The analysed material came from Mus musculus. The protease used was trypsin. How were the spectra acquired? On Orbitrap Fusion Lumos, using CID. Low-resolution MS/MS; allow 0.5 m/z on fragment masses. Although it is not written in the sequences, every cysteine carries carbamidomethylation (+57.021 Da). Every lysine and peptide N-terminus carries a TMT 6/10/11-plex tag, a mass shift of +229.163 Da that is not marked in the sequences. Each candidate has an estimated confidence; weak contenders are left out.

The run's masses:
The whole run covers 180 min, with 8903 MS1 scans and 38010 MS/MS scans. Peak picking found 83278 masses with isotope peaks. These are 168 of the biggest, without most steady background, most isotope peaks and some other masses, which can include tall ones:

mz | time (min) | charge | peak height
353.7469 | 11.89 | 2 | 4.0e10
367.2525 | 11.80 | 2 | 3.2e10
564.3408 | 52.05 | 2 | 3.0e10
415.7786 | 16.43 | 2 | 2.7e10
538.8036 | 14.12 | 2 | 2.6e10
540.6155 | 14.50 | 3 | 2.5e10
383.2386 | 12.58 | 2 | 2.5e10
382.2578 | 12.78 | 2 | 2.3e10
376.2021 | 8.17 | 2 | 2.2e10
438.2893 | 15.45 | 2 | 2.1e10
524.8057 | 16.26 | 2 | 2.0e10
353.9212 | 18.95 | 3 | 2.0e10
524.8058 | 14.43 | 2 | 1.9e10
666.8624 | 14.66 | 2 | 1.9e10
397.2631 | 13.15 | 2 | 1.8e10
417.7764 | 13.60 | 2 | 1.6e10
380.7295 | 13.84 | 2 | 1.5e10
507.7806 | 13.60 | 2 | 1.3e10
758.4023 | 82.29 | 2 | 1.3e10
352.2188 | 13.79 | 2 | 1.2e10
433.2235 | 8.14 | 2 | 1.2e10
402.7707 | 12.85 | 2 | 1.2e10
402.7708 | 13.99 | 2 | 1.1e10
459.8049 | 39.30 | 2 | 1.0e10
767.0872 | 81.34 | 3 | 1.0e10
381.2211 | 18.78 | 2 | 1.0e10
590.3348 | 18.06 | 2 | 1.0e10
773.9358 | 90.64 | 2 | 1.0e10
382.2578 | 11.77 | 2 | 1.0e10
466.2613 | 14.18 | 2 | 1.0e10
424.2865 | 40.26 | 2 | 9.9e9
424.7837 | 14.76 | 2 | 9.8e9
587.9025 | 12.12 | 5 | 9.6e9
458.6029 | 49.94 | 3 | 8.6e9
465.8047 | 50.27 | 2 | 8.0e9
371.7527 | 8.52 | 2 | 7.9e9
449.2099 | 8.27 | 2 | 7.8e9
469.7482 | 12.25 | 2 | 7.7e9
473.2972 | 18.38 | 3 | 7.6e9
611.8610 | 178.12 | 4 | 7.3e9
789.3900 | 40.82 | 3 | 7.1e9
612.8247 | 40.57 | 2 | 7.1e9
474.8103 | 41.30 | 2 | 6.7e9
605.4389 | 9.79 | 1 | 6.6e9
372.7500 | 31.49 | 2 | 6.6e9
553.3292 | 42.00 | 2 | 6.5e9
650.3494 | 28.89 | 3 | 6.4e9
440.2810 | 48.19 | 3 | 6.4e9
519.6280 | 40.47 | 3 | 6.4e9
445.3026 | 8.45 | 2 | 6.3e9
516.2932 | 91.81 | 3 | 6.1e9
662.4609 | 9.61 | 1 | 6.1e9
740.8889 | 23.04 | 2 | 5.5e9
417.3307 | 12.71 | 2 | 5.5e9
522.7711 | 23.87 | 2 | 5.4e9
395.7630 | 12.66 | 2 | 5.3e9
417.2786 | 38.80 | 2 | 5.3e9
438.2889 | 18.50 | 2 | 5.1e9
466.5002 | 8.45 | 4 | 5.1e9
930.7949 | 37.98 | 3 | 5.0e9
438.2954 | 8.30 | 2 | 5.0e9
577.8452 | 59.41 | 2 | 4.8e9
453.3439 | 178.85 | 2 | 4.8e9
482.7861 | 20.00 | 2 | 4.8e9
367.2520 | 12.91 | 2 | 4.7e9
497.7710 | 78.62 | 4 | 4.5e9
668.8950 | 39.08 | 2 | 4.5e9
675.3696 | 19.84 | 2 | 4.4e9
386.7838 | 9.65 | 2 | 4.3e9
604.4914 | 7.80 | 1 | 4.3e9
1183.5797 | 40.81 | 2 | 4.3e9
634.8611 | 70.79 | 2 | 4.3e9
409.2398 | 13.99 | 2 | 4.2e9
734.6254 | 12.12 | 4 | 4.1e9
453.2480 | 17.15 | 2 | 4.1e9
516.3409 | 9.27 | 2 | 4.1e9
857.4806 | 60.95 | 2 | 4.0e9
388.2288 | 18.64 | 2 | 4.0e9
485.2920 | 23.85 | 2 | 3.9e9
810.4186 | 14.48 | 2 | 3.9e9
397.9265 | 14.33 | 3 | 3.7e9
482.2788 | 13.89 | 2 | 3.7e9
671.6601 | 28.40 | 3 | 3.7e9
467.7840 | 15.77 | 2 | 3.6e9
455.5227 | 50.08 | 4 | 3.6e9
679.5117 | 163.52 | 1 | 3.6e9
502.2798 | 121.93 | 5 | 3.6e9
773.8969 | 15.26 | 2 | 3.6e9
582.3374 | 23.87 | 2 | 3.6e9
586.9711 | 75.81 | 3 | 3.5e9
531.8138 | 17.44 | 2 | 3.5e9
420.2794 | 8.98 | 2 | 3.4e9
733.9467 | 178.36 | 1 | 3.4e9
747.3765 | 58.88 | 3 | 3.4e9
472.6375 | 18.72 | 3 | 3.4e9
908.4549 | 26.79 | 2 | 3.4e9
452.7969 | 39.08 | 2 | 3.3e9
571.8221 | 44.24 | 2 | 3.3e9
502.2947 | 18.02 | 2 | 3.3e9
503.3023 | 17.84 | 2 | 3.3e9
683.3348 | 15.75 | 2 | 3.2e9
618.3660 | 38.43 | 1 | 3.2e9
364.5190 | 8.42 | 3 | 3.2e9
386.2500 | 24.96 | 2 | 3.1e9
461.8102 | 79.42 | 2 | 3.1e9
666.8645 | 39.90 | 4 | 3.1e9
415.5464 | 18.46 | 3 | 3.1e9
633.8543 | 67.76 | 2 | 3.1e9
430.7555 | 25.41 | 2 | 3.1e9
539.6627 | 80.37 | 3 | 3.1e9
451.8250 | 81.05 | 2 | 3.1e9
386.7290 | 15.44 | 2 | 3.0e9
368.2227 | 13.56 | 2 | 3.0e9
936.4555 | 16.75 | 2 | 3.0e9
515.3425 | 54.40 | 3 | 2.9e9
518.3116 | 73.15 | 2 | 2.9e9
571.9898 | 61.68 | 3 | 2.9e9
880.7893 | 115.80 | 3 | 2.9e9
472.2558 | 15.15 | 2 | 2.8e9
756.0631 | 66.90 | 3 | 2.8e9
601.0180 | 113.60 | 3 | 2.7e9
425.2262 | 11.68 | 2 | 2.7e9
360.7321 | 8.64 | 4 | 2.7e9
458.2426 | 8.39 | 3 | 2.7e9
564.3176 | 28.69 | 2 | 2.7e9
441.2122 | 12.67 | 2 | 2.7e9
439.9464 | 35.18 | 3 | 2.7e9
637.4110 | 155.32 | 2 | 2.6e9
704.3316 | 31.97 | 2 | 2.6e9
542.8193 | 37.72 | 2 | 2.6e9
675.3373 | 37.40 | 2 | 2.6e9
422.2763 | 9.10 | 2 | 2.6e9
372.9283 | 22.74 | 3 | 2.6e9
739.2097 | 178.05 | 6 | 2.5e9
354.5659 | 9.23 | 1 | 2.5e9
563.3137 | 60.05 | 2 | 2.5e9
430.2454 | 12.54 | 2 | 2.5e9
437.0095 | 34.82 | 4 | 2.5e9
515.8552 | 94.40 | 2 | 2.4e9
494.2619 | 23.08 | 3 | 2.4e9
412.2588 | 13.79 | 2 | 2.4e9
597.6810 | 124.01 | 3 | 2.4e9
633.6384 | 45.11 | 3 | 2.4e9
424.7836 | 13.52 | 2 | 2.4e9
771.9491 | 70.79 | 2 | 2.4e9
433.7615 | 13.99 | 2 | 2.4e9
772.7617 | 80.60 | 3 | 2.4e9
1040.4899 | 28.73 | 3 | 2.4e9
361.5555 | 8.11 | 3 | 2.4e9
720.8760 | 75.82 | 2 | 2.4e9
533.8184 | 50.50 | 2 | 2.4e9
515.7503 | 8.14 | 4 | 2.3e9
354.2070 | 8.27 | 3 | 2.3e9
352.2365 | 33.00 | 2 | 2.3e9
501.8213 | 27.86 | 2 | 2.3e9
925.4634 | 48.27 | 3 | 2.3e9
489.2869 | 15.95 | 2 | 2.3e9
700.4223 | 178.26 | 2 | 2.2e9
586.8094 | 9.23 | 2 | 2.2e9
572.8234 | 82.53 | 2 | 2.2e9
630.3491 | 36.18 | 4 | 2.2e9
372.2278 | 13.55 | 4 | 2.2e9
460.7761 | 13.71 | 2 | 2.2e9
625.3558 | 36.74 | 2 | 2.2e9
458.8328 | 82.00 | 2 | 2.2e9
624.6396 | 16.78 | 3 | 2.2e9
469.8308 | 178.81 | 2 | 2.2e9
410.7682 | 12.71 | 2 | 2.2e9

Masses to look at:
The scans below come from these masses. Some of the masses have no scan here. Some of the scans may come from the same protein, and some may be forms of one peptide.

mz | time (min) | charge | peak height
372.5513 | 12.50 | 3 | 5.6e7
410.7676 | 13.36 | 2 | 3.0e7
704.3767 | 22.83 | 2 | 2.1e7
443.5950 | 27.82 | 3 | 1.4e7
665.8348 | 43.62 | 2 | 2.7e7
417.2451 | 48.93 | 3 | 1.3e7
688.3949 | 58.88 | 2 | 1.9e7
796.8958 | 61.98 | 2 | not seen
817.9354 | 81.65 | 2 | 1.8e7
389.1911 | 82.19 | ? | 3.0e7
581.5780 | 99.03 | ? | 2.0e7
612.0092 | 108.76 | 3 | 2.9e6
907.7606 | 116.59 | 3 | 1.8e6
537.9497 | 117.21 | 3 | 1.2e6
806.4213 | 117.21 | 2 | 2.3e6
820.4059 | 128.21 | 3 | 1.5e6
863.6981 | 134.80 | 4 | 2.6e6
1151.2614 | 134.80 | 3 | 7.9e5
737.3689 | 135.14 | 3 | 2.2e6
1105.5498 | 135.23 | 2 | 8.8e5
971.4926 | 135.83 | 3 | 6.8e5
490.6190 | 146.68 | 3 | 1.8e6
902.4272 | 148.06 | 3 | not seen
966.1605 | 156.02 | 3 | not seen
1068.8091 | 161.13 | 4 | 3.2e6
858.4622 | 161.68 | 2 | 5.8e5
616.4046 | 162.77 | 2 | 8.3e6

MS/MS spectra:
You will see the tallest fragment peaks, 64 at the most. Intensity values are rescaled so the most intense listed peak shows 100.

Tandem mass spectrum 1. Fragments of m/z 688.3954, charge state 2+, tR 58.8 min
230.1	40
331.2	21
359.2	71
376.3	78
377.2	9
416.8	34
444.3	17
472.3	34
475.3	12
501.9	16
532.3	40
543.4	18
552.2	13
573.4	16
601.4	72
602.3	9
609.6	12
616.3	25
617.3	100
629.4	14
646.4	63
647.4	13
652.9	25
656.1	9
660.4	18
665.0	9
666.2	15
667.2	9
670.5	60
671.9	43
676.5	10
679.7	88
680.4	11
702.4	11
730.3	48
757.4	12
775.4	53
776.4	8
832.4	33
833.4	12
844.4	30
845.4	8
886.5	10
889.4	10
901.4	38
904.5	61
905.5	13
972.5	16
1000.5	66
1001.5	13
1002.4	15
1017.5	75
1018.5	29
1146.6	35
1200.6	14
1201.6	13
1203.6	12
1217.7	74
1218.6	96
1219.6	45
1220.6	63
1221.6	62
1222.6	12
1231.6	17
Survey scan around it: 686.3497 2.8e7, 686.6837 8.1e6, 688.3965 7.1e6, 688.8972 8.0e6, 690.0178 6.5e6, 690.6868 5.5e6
Proposed peptide: EIEENGVK
P(correct): 99%
Assignments: 376.3 y1+, 475.3 y2+, 532.3 y3+, 646.4 y4+, 775.4 y5+, 904.5 y6+, 1017.5 y7+, 359.2 b1+, 472.3 b2+, 601.4 b3+, 730.3 b4+, 844.4 b5+, 901.4 b6+, 1000.5 b7+, 629.4 y4-NH3+, 757.4 y5-H2O+, 886.5 y6-H2O+, 331.2 a1+, 444.3 a2+, 573.4 a3+, 702.4 a4+, 972.5 a7+, 679.7 parent-H2O++, 377.2 y1+ M+1, 602.3 b3+ M+1, 647.4 y4+ M+1, 776.4 y5+ M+1, 845.4 b5+ M+1, 905.5 y6+ M+1, 1001.5 b7+ M+1, 1018.5 y7+ M+1

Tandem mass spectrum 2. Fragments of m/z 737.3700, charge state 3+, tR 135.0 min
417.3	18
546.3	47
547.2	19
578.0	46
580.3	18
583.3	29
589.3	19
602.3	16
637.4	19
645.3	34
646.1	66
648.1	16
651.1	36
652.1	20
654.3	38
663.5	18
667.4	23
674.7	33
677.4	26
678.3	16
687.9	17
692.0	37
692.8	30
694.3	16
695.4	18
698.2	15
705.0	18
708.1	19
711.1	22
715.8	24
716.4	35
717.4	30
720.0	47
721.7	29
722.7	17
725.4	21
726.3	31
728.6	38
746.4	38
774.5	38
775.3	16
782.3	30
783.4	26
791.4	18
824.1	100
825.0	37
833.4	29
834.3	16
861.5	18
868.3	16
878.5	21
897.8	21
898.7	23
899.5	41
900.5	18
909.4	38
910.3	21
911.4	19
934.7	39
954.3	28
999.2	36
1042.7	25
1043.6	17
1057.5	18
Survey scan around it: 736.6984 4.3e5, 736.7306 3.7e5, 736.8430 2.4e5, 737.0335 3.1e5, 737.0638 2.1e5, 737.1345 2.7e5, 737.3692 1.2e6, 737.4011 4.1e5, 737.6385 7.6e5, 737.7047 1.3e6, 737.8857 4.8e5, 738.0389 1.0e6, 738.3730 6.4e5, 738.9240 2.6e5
Proposed peptide: GPQAAQEQDFYTVELER
P(correct): 99%
Assignments: 417.3 y3+, 546.3 y4+, 645.3 y5+, 746.4 y6+, 909.4 y7+, 583.3 b4+, 654.3 b5+, 782.3 b6+, 578.0 b9++, 651.1 b10++, 774.5 b12-H2O++, 547.2 y4+ M+1, 910.3 y7+ M+1

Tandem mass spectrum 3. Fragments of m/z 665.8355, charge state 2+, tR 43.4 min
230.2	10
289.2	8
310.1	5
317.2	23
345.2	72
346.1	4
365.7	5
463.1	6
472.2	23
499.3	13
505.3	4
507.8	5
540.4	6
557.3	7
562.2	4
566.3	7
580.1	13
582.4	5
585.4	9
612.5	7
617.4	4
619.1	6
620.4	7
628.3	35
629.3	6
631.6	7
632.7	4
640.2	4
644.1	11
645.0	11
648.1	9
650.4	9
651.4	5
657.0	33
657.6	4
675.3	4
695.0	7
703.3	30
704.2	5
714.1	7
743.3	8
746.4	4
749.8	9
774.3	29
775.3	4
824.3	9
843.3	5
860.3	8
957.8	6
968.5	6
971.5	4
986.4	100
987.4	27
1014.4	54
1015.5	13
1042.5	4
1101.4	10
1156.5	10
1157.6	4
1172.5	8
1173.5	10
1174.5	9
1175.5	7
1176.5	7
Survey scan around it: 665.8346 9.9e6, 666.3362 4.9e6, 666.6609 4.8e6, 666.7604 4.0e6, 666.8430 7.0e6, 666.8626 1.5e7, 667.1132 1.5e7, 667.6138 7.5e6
Proposed peptide: SPCEAPDGLR
P(correct): 98%
Assignments: 345.2 y3+, 557.3 y5+, 628.3 y6+, 1014.4 y9+, 507.8 y9++, 317.2 b1+, 703.3 b4+, 774.3 b5+, 986.4 b7+, 1156.5 b9+, 540.4 y5-NH3+, 968.5 b7-H2O+, 289.2 a1+, 675.3 a4+, 746.4 a5+, 657.0 parent-H2O++, 629.3 y6+ M+1, 704.2 b4+ M+1, 775.3 b5+ M+1, 987.4 b7+ M+1, 1015.5 y9+ M+1, 1157.6 b9+ M+1

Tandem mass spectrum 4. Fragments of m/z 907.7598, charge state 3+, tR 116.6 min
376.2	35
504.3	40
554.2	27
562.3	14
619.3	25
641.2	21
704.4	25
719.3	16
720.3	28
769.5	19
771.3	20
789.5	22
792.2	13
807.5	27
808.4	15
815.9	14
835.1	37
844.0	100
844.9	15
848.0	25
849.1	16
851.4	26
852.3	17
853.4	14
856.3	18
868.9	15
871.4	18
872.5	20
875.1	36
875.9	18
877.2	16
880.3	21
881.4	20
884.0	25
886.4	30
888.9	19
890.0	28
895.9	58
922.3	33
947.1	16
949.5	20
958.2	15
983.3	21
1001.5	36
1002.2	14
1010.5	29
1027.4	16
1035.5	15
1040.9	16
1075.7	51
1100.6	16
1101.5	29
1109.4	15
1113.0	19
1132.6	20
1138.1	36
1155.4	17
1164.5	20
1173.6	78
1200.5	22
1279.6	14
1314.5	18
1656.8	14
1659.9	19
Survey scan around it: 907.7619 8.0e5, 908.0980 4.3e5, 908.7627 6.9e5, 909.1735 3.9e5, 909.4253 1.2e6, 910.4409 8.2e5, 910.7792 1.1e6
Proposed peptide: LM[Oxidation]TIMDSM[Dioxidation]NDQELDSTDGAK
P(correct): 60%
Close rivals: LM[Oxidation]TIM[Dioxidation]DSMNDQELDSTDGAK (15%); LMTIM[Oxidation]DSM[Dioxidation]NDQELDSTDGAK (10%)
The site of the modification is ambiguous.
Assignments for the first candidate: 376.2 y1+, 504.3 y3+, 619.3 y4+, 720.3 y5+, 807.5 y6+, 922.3 y7+, 1035.5 y8+, 886.4 y14++, 1200.5 b8+, 1314.5 b9+, 844.0 b12++, 958.2 b14++, 1001.5 b15++, 1109.4 b17++, 1138.1 b18++, 1173.6 b19++, 835.1 b12-H2O++, 1100.6 b17-H2O++, 704.4 b4+ or y11++, 1164.5 y9+ or b19-H2O++, 808.4 y6+ M+1

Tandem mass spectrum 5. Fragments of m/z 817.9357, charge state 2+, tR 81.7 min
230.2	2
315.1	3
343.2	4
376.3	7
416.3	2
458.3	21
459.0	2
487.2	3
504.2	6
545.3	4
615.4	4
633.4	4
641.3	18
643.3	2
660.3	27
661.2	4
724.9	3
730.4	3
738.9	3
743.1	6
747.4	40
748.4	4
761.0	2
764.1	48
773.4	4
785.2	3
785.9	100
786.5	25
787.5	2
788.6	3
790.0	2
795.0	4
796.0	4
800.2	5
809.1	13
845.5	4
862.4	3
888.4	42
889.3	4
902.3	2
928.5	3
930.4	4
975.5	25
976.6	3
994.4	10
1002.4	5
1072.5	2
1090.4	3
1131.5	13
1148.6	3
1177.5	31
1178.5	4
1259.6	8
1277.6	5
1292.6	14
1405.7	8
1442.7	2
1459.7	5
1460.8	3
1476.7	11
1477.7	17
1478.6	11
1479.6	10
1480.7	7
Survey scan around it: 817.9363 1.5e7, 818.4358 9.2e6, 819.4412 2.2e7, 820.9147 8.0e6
Proposed peptide: IDSDLDNEQK
P(correct): 99%
Assignments: 376.3 y1+, 504.2 y2+, 633.4 y3+, 747.4 y4+, 862.4 y5+, 975.5 y6+, 1090.4 y7+, 1177.5 y8+, 1292.6 y9+, 343.2 b1+, 458.3 b2+, 545.3 b3+, 660.3 b4+, 773.4 b5+, 888.4 b6+, 1002.4 b7+, 1131.5 b8+, 1259.6 b9+, 487.2 y2-NH3+, 615.4 y3-H2O+, 730.4 y4-NH3+, 1072.5 y7-H2O+, 315.1 a1+, 809.1 parent-H2O++, 661.2 b4+ M+1, 748.4 y4+ M+1, 889.3 b6+ M+1, 976.6 y6+ M+1, 1178.5 y8+ M+1

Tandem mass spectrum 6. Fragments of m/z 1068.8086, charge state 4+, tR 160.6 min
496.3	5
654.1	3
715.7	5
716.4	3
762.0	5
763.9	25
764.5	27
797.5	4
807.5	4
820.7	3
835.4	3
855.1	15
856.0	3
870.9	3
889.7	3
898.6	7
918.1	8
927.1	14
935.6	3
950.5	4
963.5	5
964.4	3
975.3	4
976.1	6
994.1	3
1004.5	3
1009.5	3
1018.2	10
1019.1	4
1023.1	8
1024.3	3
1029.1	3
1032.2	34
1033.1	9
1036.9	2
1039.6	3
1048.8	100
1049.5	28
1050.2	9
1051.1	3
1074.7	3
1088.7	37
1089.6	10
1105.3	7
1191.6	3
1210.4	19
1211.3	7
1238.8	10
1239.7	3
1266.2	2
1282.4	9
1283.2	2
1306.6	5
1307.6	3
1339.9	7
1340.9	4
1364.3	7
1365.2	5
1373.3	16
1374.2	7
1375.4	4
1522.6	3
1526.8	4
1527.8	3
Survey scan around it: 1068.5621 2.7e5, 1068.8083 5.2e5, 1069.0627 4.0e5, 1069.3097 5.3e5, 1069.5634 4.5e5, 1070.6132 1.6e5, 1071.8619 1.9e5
Proposed peptide: EHPELQVEDTDADSGPLIPEETLPPPERPPPSPVK as its M+1 isotope
P(correct): 99%
Assignments: 950.5 y7+, 1526.8 y12+, 763.9 y12++, 1048.8 y17++, 1105.3 y18++, 1210.4 y20++, 1238.8 y21++, 1282.4 y22++, 1339.9 y23++, 496.3 b2+, 963.5 b6+, 1191.6 b8+, 1306.6 b9+, 1522.6 b11+, 855.1 b13++, 927.1 b15++, 1032.2 b17++, 1088.7 b18++, 1373.3 b23++, 918.1 b15-H2O++, 964.4 b6+ M+1, 1307.6 b9+ M+1, 1527.8 y12+ M+1

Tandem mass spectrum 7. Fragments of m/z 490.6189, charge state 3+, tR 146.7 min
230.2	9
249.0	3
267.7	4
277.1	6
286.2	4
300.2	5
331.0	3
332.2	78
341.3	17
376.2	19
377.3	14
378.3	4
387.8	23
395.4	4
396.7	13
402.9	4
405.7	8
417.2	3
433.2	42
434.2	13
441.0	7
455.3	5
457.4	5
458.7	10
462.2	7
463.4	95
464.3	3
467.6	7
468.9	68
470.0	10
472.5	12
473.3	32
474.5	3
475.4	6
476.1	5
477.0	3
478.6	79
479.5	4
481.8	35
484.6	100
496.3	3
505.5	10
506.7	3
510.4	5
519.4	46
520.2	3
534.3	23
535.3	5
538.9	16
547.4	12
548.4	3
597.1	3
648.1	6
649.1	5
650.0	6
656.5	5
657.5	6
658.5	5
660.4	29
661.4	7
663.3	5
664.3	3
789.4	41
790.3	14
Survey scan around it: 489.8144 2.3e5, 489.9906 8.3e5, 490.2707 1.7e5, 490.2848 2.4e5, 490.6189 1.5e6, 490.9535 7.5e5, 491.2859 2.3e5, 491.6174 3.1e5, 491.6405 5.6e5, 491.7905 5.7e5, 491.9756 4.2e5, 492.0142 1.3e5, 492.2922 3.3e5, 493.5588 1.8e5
Proposed peptide: FLGLEM[Oxidation]TGK
P(correct): 99%
Assignments: 376.2 y1+, 433.2 y2+, 534.3 y3+, 341.3 y4++, 405.7 y5++, 660.4 b4+, 789.4 b5+, 468.9 b6++, 396.7 y5-H2O++, 519.4 b7++ or a3+, 538.9 b8-H2O++ or y8-NH3++, 547.4 y8++ or b3+, 484.6 parent-H2O+++, 434.2 y2+ M+1, 535.3 y3+ M+1, 661.4 b4+ M+1, 790.3 b5+ M+1

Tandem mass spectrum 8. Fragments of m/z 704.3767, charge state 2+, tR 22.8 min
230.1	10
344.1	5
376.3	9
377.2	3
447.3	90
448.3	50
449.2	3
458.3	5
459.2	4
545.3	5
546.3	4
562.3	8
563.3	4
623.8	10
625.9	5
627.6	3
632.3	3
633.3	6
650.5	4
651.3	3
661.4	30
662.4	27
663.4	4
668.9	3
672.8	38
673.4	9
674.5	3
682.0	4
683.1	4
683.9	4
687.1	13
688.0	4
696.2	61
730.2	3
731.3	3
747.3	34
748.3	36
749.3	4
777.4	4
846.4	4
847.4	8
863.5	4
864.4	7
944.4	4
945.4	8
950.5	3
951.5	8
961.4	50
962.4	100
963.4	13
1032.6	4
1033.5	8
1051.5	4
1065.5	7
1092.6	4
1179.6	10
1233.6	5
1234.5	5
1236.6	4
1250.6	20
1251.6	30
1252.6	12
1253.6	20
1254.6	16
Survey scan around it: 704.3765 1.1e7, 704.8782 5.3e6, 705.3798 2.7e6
Proposed peptide: NNSSDVDAK
P(correct): 99%
Assignments: 376.3 y1+, 447.3 y2+, 562.3 y3+, 661.4 y4+, 863.5 y6+, 950.5 y7+, 344.1 b1+, 458.3 b2+, 632.3 b4+, 747.3 b5+, 961.4 b7+, 1032.6 b8+, 730.2 b5-NH3+, 944.4 b7-NH3+, 696.2 parent-NH3++, 563.3 y3+ M+1

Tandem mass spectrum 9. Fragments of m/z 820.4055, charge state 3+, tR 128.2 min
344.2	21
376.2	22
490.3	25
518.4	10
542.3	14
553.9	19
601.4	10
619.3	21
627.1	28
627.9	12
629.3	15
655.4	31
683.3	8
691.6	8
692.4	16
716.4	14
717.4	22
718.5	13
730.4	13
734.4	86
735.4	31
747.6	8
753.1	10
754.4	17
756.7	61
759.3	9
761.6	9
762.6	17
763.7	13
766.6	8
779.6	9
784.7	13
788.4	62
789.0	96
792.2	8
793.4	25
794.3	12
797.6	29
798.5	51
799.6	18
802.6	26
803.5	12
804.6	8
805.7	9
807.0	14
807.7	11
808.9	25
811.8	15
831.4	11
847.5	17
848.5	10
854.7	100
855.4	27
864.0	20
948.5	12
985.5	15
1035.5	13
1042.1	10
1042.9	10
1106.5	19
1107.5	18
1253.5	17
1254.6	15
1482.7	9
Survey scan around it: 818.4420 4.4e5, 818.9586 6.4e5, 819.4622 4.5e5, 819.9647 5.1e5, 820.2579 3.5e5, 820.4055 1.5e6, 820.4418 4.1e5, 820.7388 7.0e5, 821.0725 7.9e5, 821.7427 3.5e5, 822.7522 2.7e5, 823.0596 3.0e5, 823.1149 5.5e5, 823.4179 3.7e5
Proposed peptide: AQEATTGM[Oxidation]AFEETIDENK
P(correct): 99%
Assignments: 376.2 y1+, 490.3 y2+, 619.3 y3+, 734.4 y4+, 847.5 y5+, 948.5 y6+, 629.3 b4+, 730.4 b5+, 831.4 b6+, 1035.5 b8+, 1106.5 b9+, 553.9 b9++, 1253.5 b10+, 756.7 b12++, 807.0 b13++, 985.5 b16++, 716.4 y4-H2O+, 717.4 y4-NH3+, 854.7 b14-H2O++, 718.5 y4-NH3+ M+1, 735.4 y4+ M+1, 848.5 y5+ M+1, 1254.6 b10+ M+1

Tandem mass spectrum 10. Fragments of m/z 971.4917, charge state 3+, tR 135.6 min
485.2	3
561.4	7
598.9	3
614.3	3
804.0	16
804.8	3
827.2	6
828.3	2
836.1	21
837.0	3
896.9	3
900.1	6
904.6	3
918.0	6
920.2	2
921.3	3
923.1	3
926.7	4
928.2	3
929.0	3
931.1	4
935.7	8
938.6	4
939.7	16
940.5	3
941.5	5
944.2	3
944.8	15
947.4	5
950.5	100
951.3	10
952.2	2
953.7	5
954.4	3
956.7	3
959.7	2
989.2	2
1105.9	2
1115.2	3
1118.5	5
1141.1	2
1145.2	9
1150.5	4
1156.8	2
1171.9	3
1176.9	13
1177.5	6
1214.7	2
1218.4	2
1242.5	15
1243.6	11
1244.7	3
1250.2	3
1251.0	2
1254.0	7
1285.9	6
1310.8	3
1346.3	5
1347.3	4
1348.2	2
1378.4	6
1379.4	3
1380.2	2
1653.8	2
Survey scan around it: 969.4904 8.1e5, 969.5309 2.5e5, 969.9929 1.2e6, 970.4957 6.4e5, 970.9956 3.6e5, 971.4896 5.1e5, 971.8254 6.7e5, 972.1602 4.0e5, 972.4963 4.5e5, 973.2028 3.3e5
Proposed peptide: LAAEAGNM[Oxidation]TRPPTDASFNFDANK
P(correct): 90%
Assignments: 561.4 y3+, 1242.5 y9+, 1214.7 y20++, 1250.2 y21++, 1285.9 y22++, 614.3 b4+, 836.1 b14++, 1176.9 b20++, 1243.6 y9+ M+1

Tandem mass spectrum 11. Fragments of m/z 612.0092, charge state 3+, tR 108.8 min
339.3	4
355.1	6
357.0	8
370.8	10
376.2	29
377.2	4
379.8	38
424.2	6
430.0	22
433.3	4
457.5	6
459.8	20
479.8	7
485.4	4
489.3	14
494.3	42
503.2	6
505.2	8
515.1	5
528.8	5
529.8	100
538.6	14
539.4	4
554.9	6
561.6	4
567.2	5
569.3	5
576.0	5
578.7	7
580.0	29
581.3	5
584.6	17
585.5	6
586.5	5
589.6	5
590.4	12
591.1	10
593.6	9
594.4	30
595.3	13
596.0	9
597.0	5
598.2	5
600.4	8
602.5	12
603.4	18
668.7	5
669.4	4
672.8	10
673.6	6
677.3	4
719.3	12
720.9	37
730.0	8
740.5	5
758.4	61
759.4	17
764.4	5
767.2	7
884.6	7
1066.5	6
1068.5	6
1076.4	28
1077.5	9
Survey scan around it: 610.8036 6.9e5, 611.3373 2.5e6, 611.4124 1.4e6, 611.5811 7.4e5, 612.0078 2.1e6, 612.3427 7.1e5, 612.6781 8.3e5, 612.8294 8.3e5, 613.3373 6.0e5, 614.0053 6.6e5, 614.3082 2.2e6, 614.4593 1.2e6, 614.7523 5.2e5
Proposed peptide: VSDGMQASAPATLK
P(correct): 90%
Assignments: 376.2 y1+, 489.3 y2+, 590.4 y3+, 758.4 y5+, 379.8 y5++, 494.3 y8++, 719.3 b5+, 459.8 b7++, 1076.4 b9+, 538.6 b9++, 730.0 b13++, 740.5 y5-H2O+, 529.8 b9-H2O++, 720.9 b13-H2O++, 377.2 y1+ M+1, 759.4 y5+ M+1, 1077.5 b9+ M+1

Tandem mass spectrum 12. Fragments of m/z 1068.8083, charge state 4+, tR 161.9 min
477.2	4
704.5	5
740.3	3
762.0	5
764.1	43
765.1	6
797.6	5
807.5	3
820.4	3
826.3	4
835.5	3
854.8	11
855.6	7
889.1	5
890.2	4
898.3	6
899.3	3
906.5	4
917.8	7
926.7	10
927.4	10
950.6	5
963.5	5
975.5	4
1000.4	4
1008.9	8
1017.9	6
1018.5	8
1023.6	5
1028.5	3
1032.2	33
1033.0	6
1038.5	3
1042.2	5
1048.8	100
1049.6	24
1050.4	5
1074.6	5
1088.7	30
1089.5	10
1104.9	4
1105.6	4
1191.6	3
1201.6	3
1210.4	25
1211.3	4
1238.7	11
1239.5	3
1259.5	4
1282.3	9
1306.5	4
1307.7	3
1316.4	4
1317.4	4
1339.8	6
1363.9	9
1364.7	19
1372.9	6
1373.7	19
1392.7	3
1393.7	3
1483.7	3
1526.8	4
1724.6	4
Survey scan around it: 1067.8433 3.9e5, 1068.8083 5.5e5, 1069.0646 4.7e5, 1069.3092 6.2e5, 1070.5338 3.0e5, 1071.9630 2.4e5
Proposed peptide: EHPELQVEDTDADSGPLIPEETLPPPERPPPSPVK as its M+1 isotope
P(correct): 99%
Assignments: 950.6 y7+, 1526.8 y12+, 764.1 y12++, 1048.8 y17++, 1210.4 y20++, 1238.7 y21++, 1282.3 y22++, 1339.8 y23++, 835.5 b5+, 963.5 b6+, 1191.6 b8+, 1306.5 b9+, 762.0 b11++, 797.6 b12++, 854.8 b13++, 927.4 b15++, 975.5 b16++, 1032.2 b17++, 1088.7 b18++ or y8-H2O+

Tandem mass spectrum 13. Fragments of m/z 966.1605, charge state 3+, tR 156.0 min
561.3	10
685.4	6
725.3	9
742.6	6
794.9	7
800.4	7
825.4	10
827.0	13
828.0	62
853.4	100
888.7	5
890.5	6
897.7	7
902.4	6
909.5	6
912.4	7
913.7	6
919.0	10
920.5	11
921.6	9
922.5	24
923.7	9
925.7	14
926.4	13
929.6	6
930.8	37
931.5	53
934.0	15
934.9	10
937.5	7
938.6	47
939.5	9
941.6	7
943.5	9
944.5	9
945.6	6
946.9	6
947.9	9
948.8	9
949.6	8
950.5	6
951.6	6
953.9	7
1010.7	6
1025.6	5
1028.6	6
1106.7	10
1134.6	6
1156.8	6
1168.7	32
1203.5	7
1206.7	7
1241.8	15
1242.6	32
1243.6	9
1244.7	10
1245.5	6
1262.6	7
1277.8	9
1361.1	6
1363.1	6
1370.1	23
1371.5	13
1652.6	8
Compared with scan 10, this peptide measures about 15.99 Da lighter. The peaks in common include scan 10's y3+ and y9+. Shifted by that mass, divided by the ion's charge: that scan's b14++ to 828.0, b20++ to 1168.7, y20++ to 1206.7, y22++ to 1277.8.
Proposed peptide: LAAEAGNMTRPPTDASFNFDANK
P(correct): 90%
Assignments: 561.3 y3+, 937.5 y6+, 1242.6 y9+, 1652.6 y13+, 827.0 y13++, 1106.7 y18++, 1206.7 y20++, 1277.8 y22++, 685.4 b5+, 742.6 b6+, 1244.7 b10+, 828.0 b14++, 1168.7 b20++, 920.5 y6-NH3+, 1028.6 b18-H2O++, 1243.6 y9+ M+1, 1245.5 b10+ M+1

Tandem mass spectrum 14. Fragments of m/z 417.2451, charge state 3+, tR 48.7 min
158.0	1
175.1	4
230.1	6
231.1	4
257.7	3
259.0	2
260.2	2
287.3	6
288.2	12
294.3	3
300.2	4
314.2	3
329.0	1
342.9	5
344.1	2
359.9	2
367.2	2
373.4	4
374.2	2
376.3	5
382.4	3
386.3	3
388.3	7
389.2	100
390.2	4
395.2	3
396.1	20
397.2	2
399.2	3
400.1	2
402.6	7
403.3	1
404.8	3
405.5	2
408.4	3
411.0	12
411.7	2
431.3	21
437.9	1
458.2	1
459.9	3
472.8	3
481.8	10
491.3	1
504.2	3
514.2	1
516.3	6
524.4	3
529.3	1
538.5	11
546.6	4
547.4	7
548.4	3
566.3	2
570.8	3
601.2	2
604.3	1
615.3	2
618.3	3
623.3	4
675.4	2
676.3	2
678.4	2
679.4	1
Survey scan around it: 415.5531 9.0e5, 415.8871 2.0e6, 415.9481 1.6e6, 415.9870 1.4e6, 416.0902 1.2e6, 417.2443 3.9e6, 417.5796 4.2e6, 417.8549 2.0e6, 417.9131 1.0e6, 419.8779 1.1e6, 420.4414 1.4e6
Proposed peptide: RFVNDTLR
P(correct): 98%
Assignments: 175.1 y1+, 288.2 y2+, 389.2 y3+, 504.2 y4+, 618.3 y5+, 386.3 b1+, 431.3 b5++, 481.8 b6++, 538.5 b7++, 390.2 y3+ M+1

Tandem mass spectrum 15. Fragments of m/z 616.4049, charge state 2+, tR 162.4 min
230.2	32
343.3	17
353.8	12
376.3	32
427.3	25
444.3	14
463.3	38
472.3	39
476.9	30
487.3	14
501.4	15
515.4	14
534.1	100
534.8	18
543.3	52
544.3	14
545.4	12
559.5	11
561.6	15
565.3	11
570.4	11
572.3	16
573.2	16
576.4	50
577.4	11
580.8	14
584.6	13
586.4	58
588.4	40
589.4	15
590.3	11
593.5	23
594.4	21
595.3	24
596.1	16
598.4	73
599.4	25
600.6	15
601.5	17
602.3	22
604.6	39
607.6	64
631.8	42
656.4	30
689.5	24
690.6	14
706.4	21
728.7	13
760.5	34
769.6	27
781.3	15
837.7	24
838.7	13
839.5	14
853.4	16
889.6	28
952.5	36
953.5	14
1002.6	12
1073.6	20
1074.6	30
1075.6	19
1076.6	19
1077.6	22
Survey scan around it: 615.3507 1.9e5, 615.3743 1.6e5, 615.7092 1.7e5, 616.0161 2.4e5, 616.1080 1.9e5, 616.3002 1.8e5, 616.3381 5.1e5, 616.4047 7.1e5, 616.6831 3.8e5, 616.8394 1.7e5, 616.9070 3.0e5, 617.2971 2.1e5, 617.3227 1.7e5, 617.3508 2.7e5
Proposed peptide: LEAILSK
P(correct): 65%
Close rivals: IEALLSK (35%)
Leucine and isoleucine cannot be told apart here.
Assignments for the first candidate: 376.3 y1+, 463.3 y2+, 576.4 y3+, 689.5 y4+, 760.5 y5+, 889.6 y6+, 343.3 b1+, 472.3 b2+, 543.3 b3+, 656.4 b4+, 769.6 b5+, 444.3 a2+, 515.4 a3+, 607.6 parent-H2O++, 544.3 b3+ M+1, 577.4 y3+ M+1, 690.6 y4+ M+1

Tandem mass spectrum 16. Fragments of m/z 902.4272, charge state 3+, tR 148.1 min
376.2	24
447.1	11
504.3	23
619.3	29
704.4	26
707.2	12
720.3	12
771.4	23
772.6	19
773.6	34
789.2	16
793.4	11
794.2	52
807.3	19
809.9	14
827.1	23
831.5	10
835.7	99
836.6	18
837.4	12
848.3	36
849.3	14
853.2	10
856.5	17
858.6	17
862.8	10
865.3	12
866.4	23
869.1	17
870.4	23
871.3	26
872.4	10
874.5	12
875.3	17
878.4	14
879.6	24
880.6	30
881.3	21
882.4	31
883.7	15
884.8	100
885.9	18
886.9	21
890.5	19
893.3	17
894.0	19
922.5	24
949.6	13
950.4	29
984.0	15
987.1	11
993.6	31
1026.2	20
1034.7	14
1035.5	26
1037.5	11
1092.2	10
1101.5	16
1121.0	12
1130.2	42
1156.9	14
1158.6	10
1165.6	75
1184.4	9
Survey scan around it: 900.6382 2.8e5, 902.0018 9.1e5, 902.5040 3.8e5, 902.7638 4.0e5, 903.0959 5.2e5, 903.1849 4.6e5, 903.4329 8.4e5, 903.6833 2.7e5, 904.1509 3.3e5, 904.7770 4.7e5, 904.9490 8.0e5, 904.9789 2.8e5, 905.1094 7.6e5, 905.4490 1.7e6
Proposed peptide: LM[Oxidation]TIMDSM[Oxidation]NDQELDSTDGAK
P(correct): 75%
Close rivals: LMTIM[Oxidation]DSM[Oxidation]NDQELDSTDGAK (10%); LM[Oxidation]TIM[Oxidation]DSMNDQELDSTDGAK (10%)
The site of the modification is ambiguous.
Assignments for the first candidate: 376.2 y1+, 504.3 y3+, 619.3 y4+, 720.3 y5+, 807.3 y6+, 1035.5 y8+, 878.4 y14++, 950.4 b6+, 1037.5 b7+, 1184.4 b8+, 707.2 b10++, 771.4 b11++, 835.7 b12++, 993.6 b15++, 1101.5 b17++, 1130.2 b18++, 1165.6 b19++, 1121.0 b18-H2O++, 704.4 b4+ or y11++, 922.5 y7+ or a6+

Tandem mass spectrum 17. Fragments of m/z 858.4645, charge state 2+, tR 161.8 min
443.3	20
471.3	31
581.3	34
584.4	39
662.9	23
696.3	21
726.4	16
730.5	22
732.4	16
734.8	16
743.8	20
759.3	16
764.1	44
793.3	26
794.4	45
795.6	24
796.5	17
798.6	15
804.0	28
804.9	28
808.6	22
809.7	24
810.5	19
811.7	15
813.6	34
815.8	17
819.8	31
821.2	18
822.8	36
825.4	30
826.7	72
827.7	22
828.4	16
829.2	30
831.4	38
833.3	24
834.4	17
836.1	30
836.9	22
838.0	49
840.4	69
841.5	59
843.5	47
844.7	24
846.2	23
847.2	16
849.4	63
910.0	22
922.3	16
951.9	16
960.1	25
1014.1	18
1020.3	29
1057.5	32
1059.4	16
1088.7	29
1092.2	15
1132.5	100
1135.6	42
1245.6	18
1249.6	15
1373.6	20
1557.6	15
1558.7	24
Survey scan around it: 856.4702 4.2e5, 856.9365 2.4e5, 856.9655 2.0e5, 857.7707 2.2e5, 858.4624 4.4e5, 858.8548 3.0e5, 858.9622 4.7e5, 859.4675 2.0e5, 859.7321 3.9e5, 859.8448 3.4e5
Proposed peptide: LGALPLPEDNYER
P(correct): 99%
Assignments: 581.3 y4+, 696.3 y5+, 825.4 y6+, 922.3 y7+, 1132.5 y9+, 1245.6 y10+, 1373.6 y12+, 471.3 b3+, 584.4 b4+, 794.4 b6+, 1135.6 b9+, 1249.6 b10+, 443.3 a3+, 849.4 parent-H2O++, 795.6 b6+ M+1

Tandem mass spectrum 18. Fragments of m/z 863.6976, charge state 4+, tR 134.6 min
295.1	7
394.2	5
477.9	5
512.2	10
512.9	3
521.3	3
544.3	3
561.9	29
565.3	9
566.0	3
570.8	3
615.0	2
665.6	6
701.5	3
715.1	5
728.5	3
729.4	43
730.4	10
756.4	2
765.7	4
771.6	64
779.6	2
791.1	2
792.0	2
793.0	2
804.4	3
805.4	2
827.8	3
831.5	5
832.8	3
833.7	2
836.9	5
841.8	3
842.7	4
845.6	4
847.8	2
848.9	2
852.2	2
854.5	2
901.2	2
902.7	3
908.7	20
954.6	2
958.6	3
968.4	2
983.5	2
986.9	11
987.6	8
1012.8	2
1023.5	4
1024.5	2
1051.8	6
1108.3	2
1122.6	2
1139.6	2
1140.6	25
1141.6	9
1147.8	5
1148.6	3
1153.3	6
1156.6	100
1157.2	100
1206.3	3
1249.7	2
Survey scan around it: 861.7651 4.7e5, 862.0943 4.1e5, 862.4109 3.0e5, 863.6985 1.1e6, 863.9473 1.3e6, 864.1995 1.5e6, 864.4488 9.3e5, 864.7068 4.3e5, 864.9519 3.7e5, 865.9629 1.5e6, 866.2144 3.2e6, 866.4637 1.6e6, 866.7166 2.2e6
Proposed peptide: DAQGQPQSVPIEGDENEVTVPGLESNRK
P(correct): 99%
Assignments: 565.3 y8++, 665.6 y10++, 715.1 y11++, 986.9 y16++, 1051.8 y17++, 1156.6 y19++, 771.6 y19+++, 1206.3 y20++, 1249.7 y21++, 908.7 y23+++, 544.3 b3+, 729.4 b5+, 954.6 b7+, 1140.6 b9+, 1023.5 b8-H2O+, 730.4 b5+ M+1, 1024.5 b8-H2O+ M+1, 1141.6 b9+ M+1

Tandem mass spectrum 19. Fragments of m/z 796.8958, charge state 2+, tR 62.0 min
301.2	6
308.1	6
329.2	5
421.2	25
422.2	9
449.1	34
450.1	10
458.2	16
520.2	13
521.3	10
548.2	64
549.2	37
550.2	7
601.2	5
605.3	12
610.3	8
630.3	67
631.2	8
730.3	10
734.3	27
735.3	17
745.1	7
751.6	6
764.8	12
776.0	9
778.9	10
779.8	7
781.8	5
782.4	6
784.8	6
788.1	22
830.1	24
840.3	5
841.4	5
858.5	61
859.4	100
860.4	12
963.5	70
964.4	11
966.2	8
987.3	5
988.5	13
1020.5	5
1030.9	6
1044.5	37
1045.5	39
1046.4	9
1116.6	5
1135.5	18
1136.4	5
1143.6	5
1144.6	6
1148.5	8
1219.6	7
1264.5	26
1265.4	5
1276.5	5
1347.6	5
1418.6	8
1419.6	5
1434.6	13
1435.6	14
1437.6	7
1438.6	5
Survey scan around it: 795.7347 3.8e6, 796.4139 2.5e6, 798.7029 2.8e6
Proposed peptide: VEFENDGQAGAAR
P(correct): 99%
Assignments: 630.3 y7+, 859.4 y9+, 988.5 y10+, 1135.5 y11+, 1264.5 y12+, 329.2 b1+, 458.2 b2+, 605.3 b3+, 734.3 b4+, 963.5 b6+, 1020.5 b7+, 1148.5 b8+, 1219.6 b9+, 1276.5 b10+, 1347.6 b11+, 1418.6 b12+, 841.4 y9-H2O+, 421.2 y9-H2O++, 301.2 a1+, 788.1 parent-H2O++, 631.2 y7+ M+1, 860.4 y9+ M+1, 964.4 b6+ M+1, 1136.4 y11+ M+1, 1265.4 y12+ M+1, 1419.6 b12+ M+1

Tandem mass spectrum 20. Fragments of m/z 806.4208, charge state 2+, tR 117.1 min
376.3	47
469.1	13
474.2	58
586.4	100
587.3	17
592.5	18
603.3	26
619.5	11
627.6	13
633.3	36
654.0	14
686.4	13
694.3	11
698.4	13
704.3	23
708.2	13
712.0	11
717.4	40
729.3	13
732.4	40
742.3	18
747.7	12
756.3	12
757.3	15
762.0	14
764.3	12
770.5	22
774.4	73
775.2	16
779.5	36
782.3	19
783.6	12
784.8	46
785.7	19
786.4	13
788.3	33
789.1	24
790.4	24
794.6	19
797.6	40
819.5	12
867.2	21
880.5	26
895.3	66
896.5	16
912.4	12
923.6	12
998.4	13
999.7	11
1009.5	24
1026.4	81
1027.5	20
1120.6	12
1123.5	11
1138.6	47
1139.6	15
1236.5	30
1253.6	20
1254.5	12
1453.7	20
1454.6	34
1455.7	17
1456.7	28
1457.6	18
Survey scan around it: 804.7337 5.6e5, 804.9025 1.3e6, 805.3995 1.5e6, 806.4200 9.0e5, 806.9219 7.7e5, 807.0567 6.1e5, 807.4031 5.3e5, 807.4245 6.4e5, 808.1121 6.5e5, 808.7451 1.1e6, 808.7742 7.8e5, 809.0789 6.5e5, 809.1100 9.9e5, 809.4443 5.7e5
Proposed peptide: EDEEYMPIK
P(correct): 99%
Assignments: 376.3 y1+, 586.4 y3+, 717.4 y4+, 880.5 y5+, 1009.5 y6+, 1138.6 y7+, 1253.6 y8+, 627.6 y8++, 474.2 b2+, 603.3 b3+, 732.4 b4+, 895.3 b5+, 1026.4 b6+, 1123.5 b7+, 1236.5 b8+, 1120.6 y7-H2O+, 704.3 a4+, 998.4 a6+, 797.6 parent-H2O++, 587.3 y3+ M+1, 896.5 b5+ M+1, 1027.5 b6+ M+1, 1139.6 y7+ M+1, 1254.5 y8+ M+1

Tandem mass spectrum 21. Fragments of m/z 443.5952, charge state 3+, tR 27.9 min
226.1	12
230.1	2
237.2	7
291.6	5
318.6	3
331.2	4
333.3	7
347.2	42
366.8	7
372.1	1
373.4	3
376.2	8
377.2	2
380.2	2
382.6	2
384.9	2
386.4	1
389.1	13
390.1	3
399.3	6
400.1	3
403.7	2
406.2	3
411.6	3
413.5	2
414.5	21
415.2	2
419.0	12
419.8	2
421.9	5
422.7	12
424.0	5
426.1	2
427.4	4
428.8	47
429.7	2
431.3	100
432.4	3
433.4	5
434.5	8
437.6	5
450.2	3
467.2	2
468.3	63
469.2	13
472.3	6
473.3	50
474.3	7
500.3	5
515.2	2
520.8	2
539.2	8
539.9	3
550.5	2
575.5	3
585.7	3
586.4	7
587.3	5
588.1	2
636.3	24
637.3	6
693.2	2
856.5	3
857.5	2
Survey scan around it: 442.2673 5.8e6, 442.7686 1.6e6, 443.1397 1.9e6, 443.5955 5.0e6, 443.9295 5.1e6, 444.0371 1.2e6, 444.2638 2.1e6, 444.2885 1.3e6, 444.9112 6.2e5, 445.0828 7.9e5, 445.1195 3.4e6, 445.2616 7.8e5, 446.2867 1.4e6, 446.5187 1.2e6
Proposed peptide: THPQYPK
P(correct): 99%
Assignments: 376.2 y1+, 473.3 y2+, 636.3 y3+, 431.3 y5++, 331.2 b1+, 468.3 b2+, 693.2 b4+, 347.2 b4++, 856.5 b5+, 428.8 b5++, 450.2 b2-H2O+, 422.7 y5-NH3++ or y5-H2O++, 377.2 y1+ M+1, 469.2 b2+ M+1, 474.3 y2+ M+1, 637.3 y3+ M+1

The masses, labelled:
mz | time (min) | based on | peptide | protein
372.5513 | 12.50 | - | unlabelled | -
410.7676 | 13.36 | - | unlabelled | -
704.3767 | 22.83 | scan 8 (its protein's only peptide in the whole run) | NNSSDVDAK | Ctif (rests on one peptide)
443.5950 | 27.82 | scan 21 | THPQYPK | Hkdc1
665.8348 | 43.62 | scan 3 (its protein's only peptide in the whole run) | SPCEAPDGLR | Erich5 (rests on one peptide)
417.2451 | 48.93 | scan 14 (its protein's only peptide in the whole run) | RFVNDTLR | Cwc15 (rests on one peptide)
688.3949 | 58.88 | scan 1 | EIEENGVK | Htatsf1
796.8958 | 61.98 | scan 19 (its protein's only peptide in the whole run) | VEFENDGQAGAAR | Snrpb2 (rests on one peptide)
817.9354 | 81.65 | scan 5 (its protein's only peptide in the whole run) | IDSDLDNEQK | Tgtp1 (rests on one peptide)
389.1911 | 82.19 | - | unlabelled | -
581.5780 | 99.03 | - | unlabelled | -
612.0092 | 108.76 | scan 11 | VSDGMQASAPATLK | Cspg4
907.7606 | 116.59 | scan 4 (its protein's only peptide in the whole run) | LM[Oxidation]TIMDSM[Dioxidation]NDQELDSTDGAK (site uncertain) | Srp54c (rests on one peptide)
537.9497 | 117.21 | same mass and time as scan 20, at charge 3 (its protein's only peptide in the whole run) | EDEEYMPIK | Ppil4 (rests on one peptide)
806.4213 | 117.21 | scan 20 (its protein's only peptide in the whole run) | EDEEYMPIK | Ppil4 (rests on one peptide)
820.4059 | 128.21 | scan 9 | AQEATTGM[Oxidation]AFEETIDENK | Htatsf1
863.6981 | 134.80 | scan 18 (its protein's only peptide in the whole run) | DAQGQPQSVPIEGDENEVTVPGLESNRK | Tnxb (rests on one peptide)
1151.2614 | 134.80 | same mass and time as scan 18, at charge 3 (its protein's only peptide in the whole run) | DAQGQPQSVPIEGDENEVTVPGLESNRK | Tnxb (rests on one peptide)
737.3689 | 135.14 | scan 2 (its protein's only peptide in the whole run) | GPQAAQEQDFYTVELER | Magi1 (rests on one peptide)
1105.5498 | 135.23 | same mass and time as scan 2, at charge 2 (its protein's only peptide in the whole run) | GPQAAQEQDFYTVELER | Magi1 (rests on one peptide)
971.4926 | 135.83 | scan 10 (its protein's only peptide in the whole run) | LAAEAGNM[Oxidation]TRPPTDASFNFDANK | Dtnb (rests on one peptide)
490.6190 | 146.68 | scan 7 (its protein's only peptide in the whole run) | FLGLEM[Oxidation]TGK | Mmp3 (or a close relative) (rests on one peptide)
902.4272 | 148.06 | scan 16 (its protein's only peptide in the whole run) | LM[Oxidation]TIMDSM[Oxidation]NDQELDSTDGAK (site uncertain) | Srp54c (rests on one peptide)
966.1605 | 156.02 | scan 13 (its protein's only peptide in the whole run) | LAAEAGNMTRPPTDASFNFDANK | Dtnb (rests on one peptide)
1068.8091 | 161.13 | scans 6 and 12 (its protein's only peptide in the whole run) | EHPELQVEDTDADSGPLIPEETLPPPERPPPSPVK as its M+1 isotope | Cngb1 (rests on one peptide)
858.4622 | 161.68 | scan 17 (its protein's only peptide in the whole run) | LGALPLPEDNYER | Pcdh7 (rests on one peptide)
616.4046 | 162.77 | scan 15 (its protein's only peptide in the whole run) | LEAILSK (I or L uncertain) | Cngb1 (or a close relative) (rests on one peptide)

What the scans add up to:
- Scans 1 and 9: 2 peptides of 17S U2 SnRNP complex component HTATSF1 (Htatsf1, Q8BGC0). These scans cover residues 414-431 and 563-570 of its 757 residues.
- Scans 6, 12 and 15: 2 peptides of Cyclic nucleotide-gated channel beta-1 (Cngb1, E1AZ71). These scans cover residues 539-573 and 855-861 of its 1325 residues. 1 of the peptides could also come from a close relative.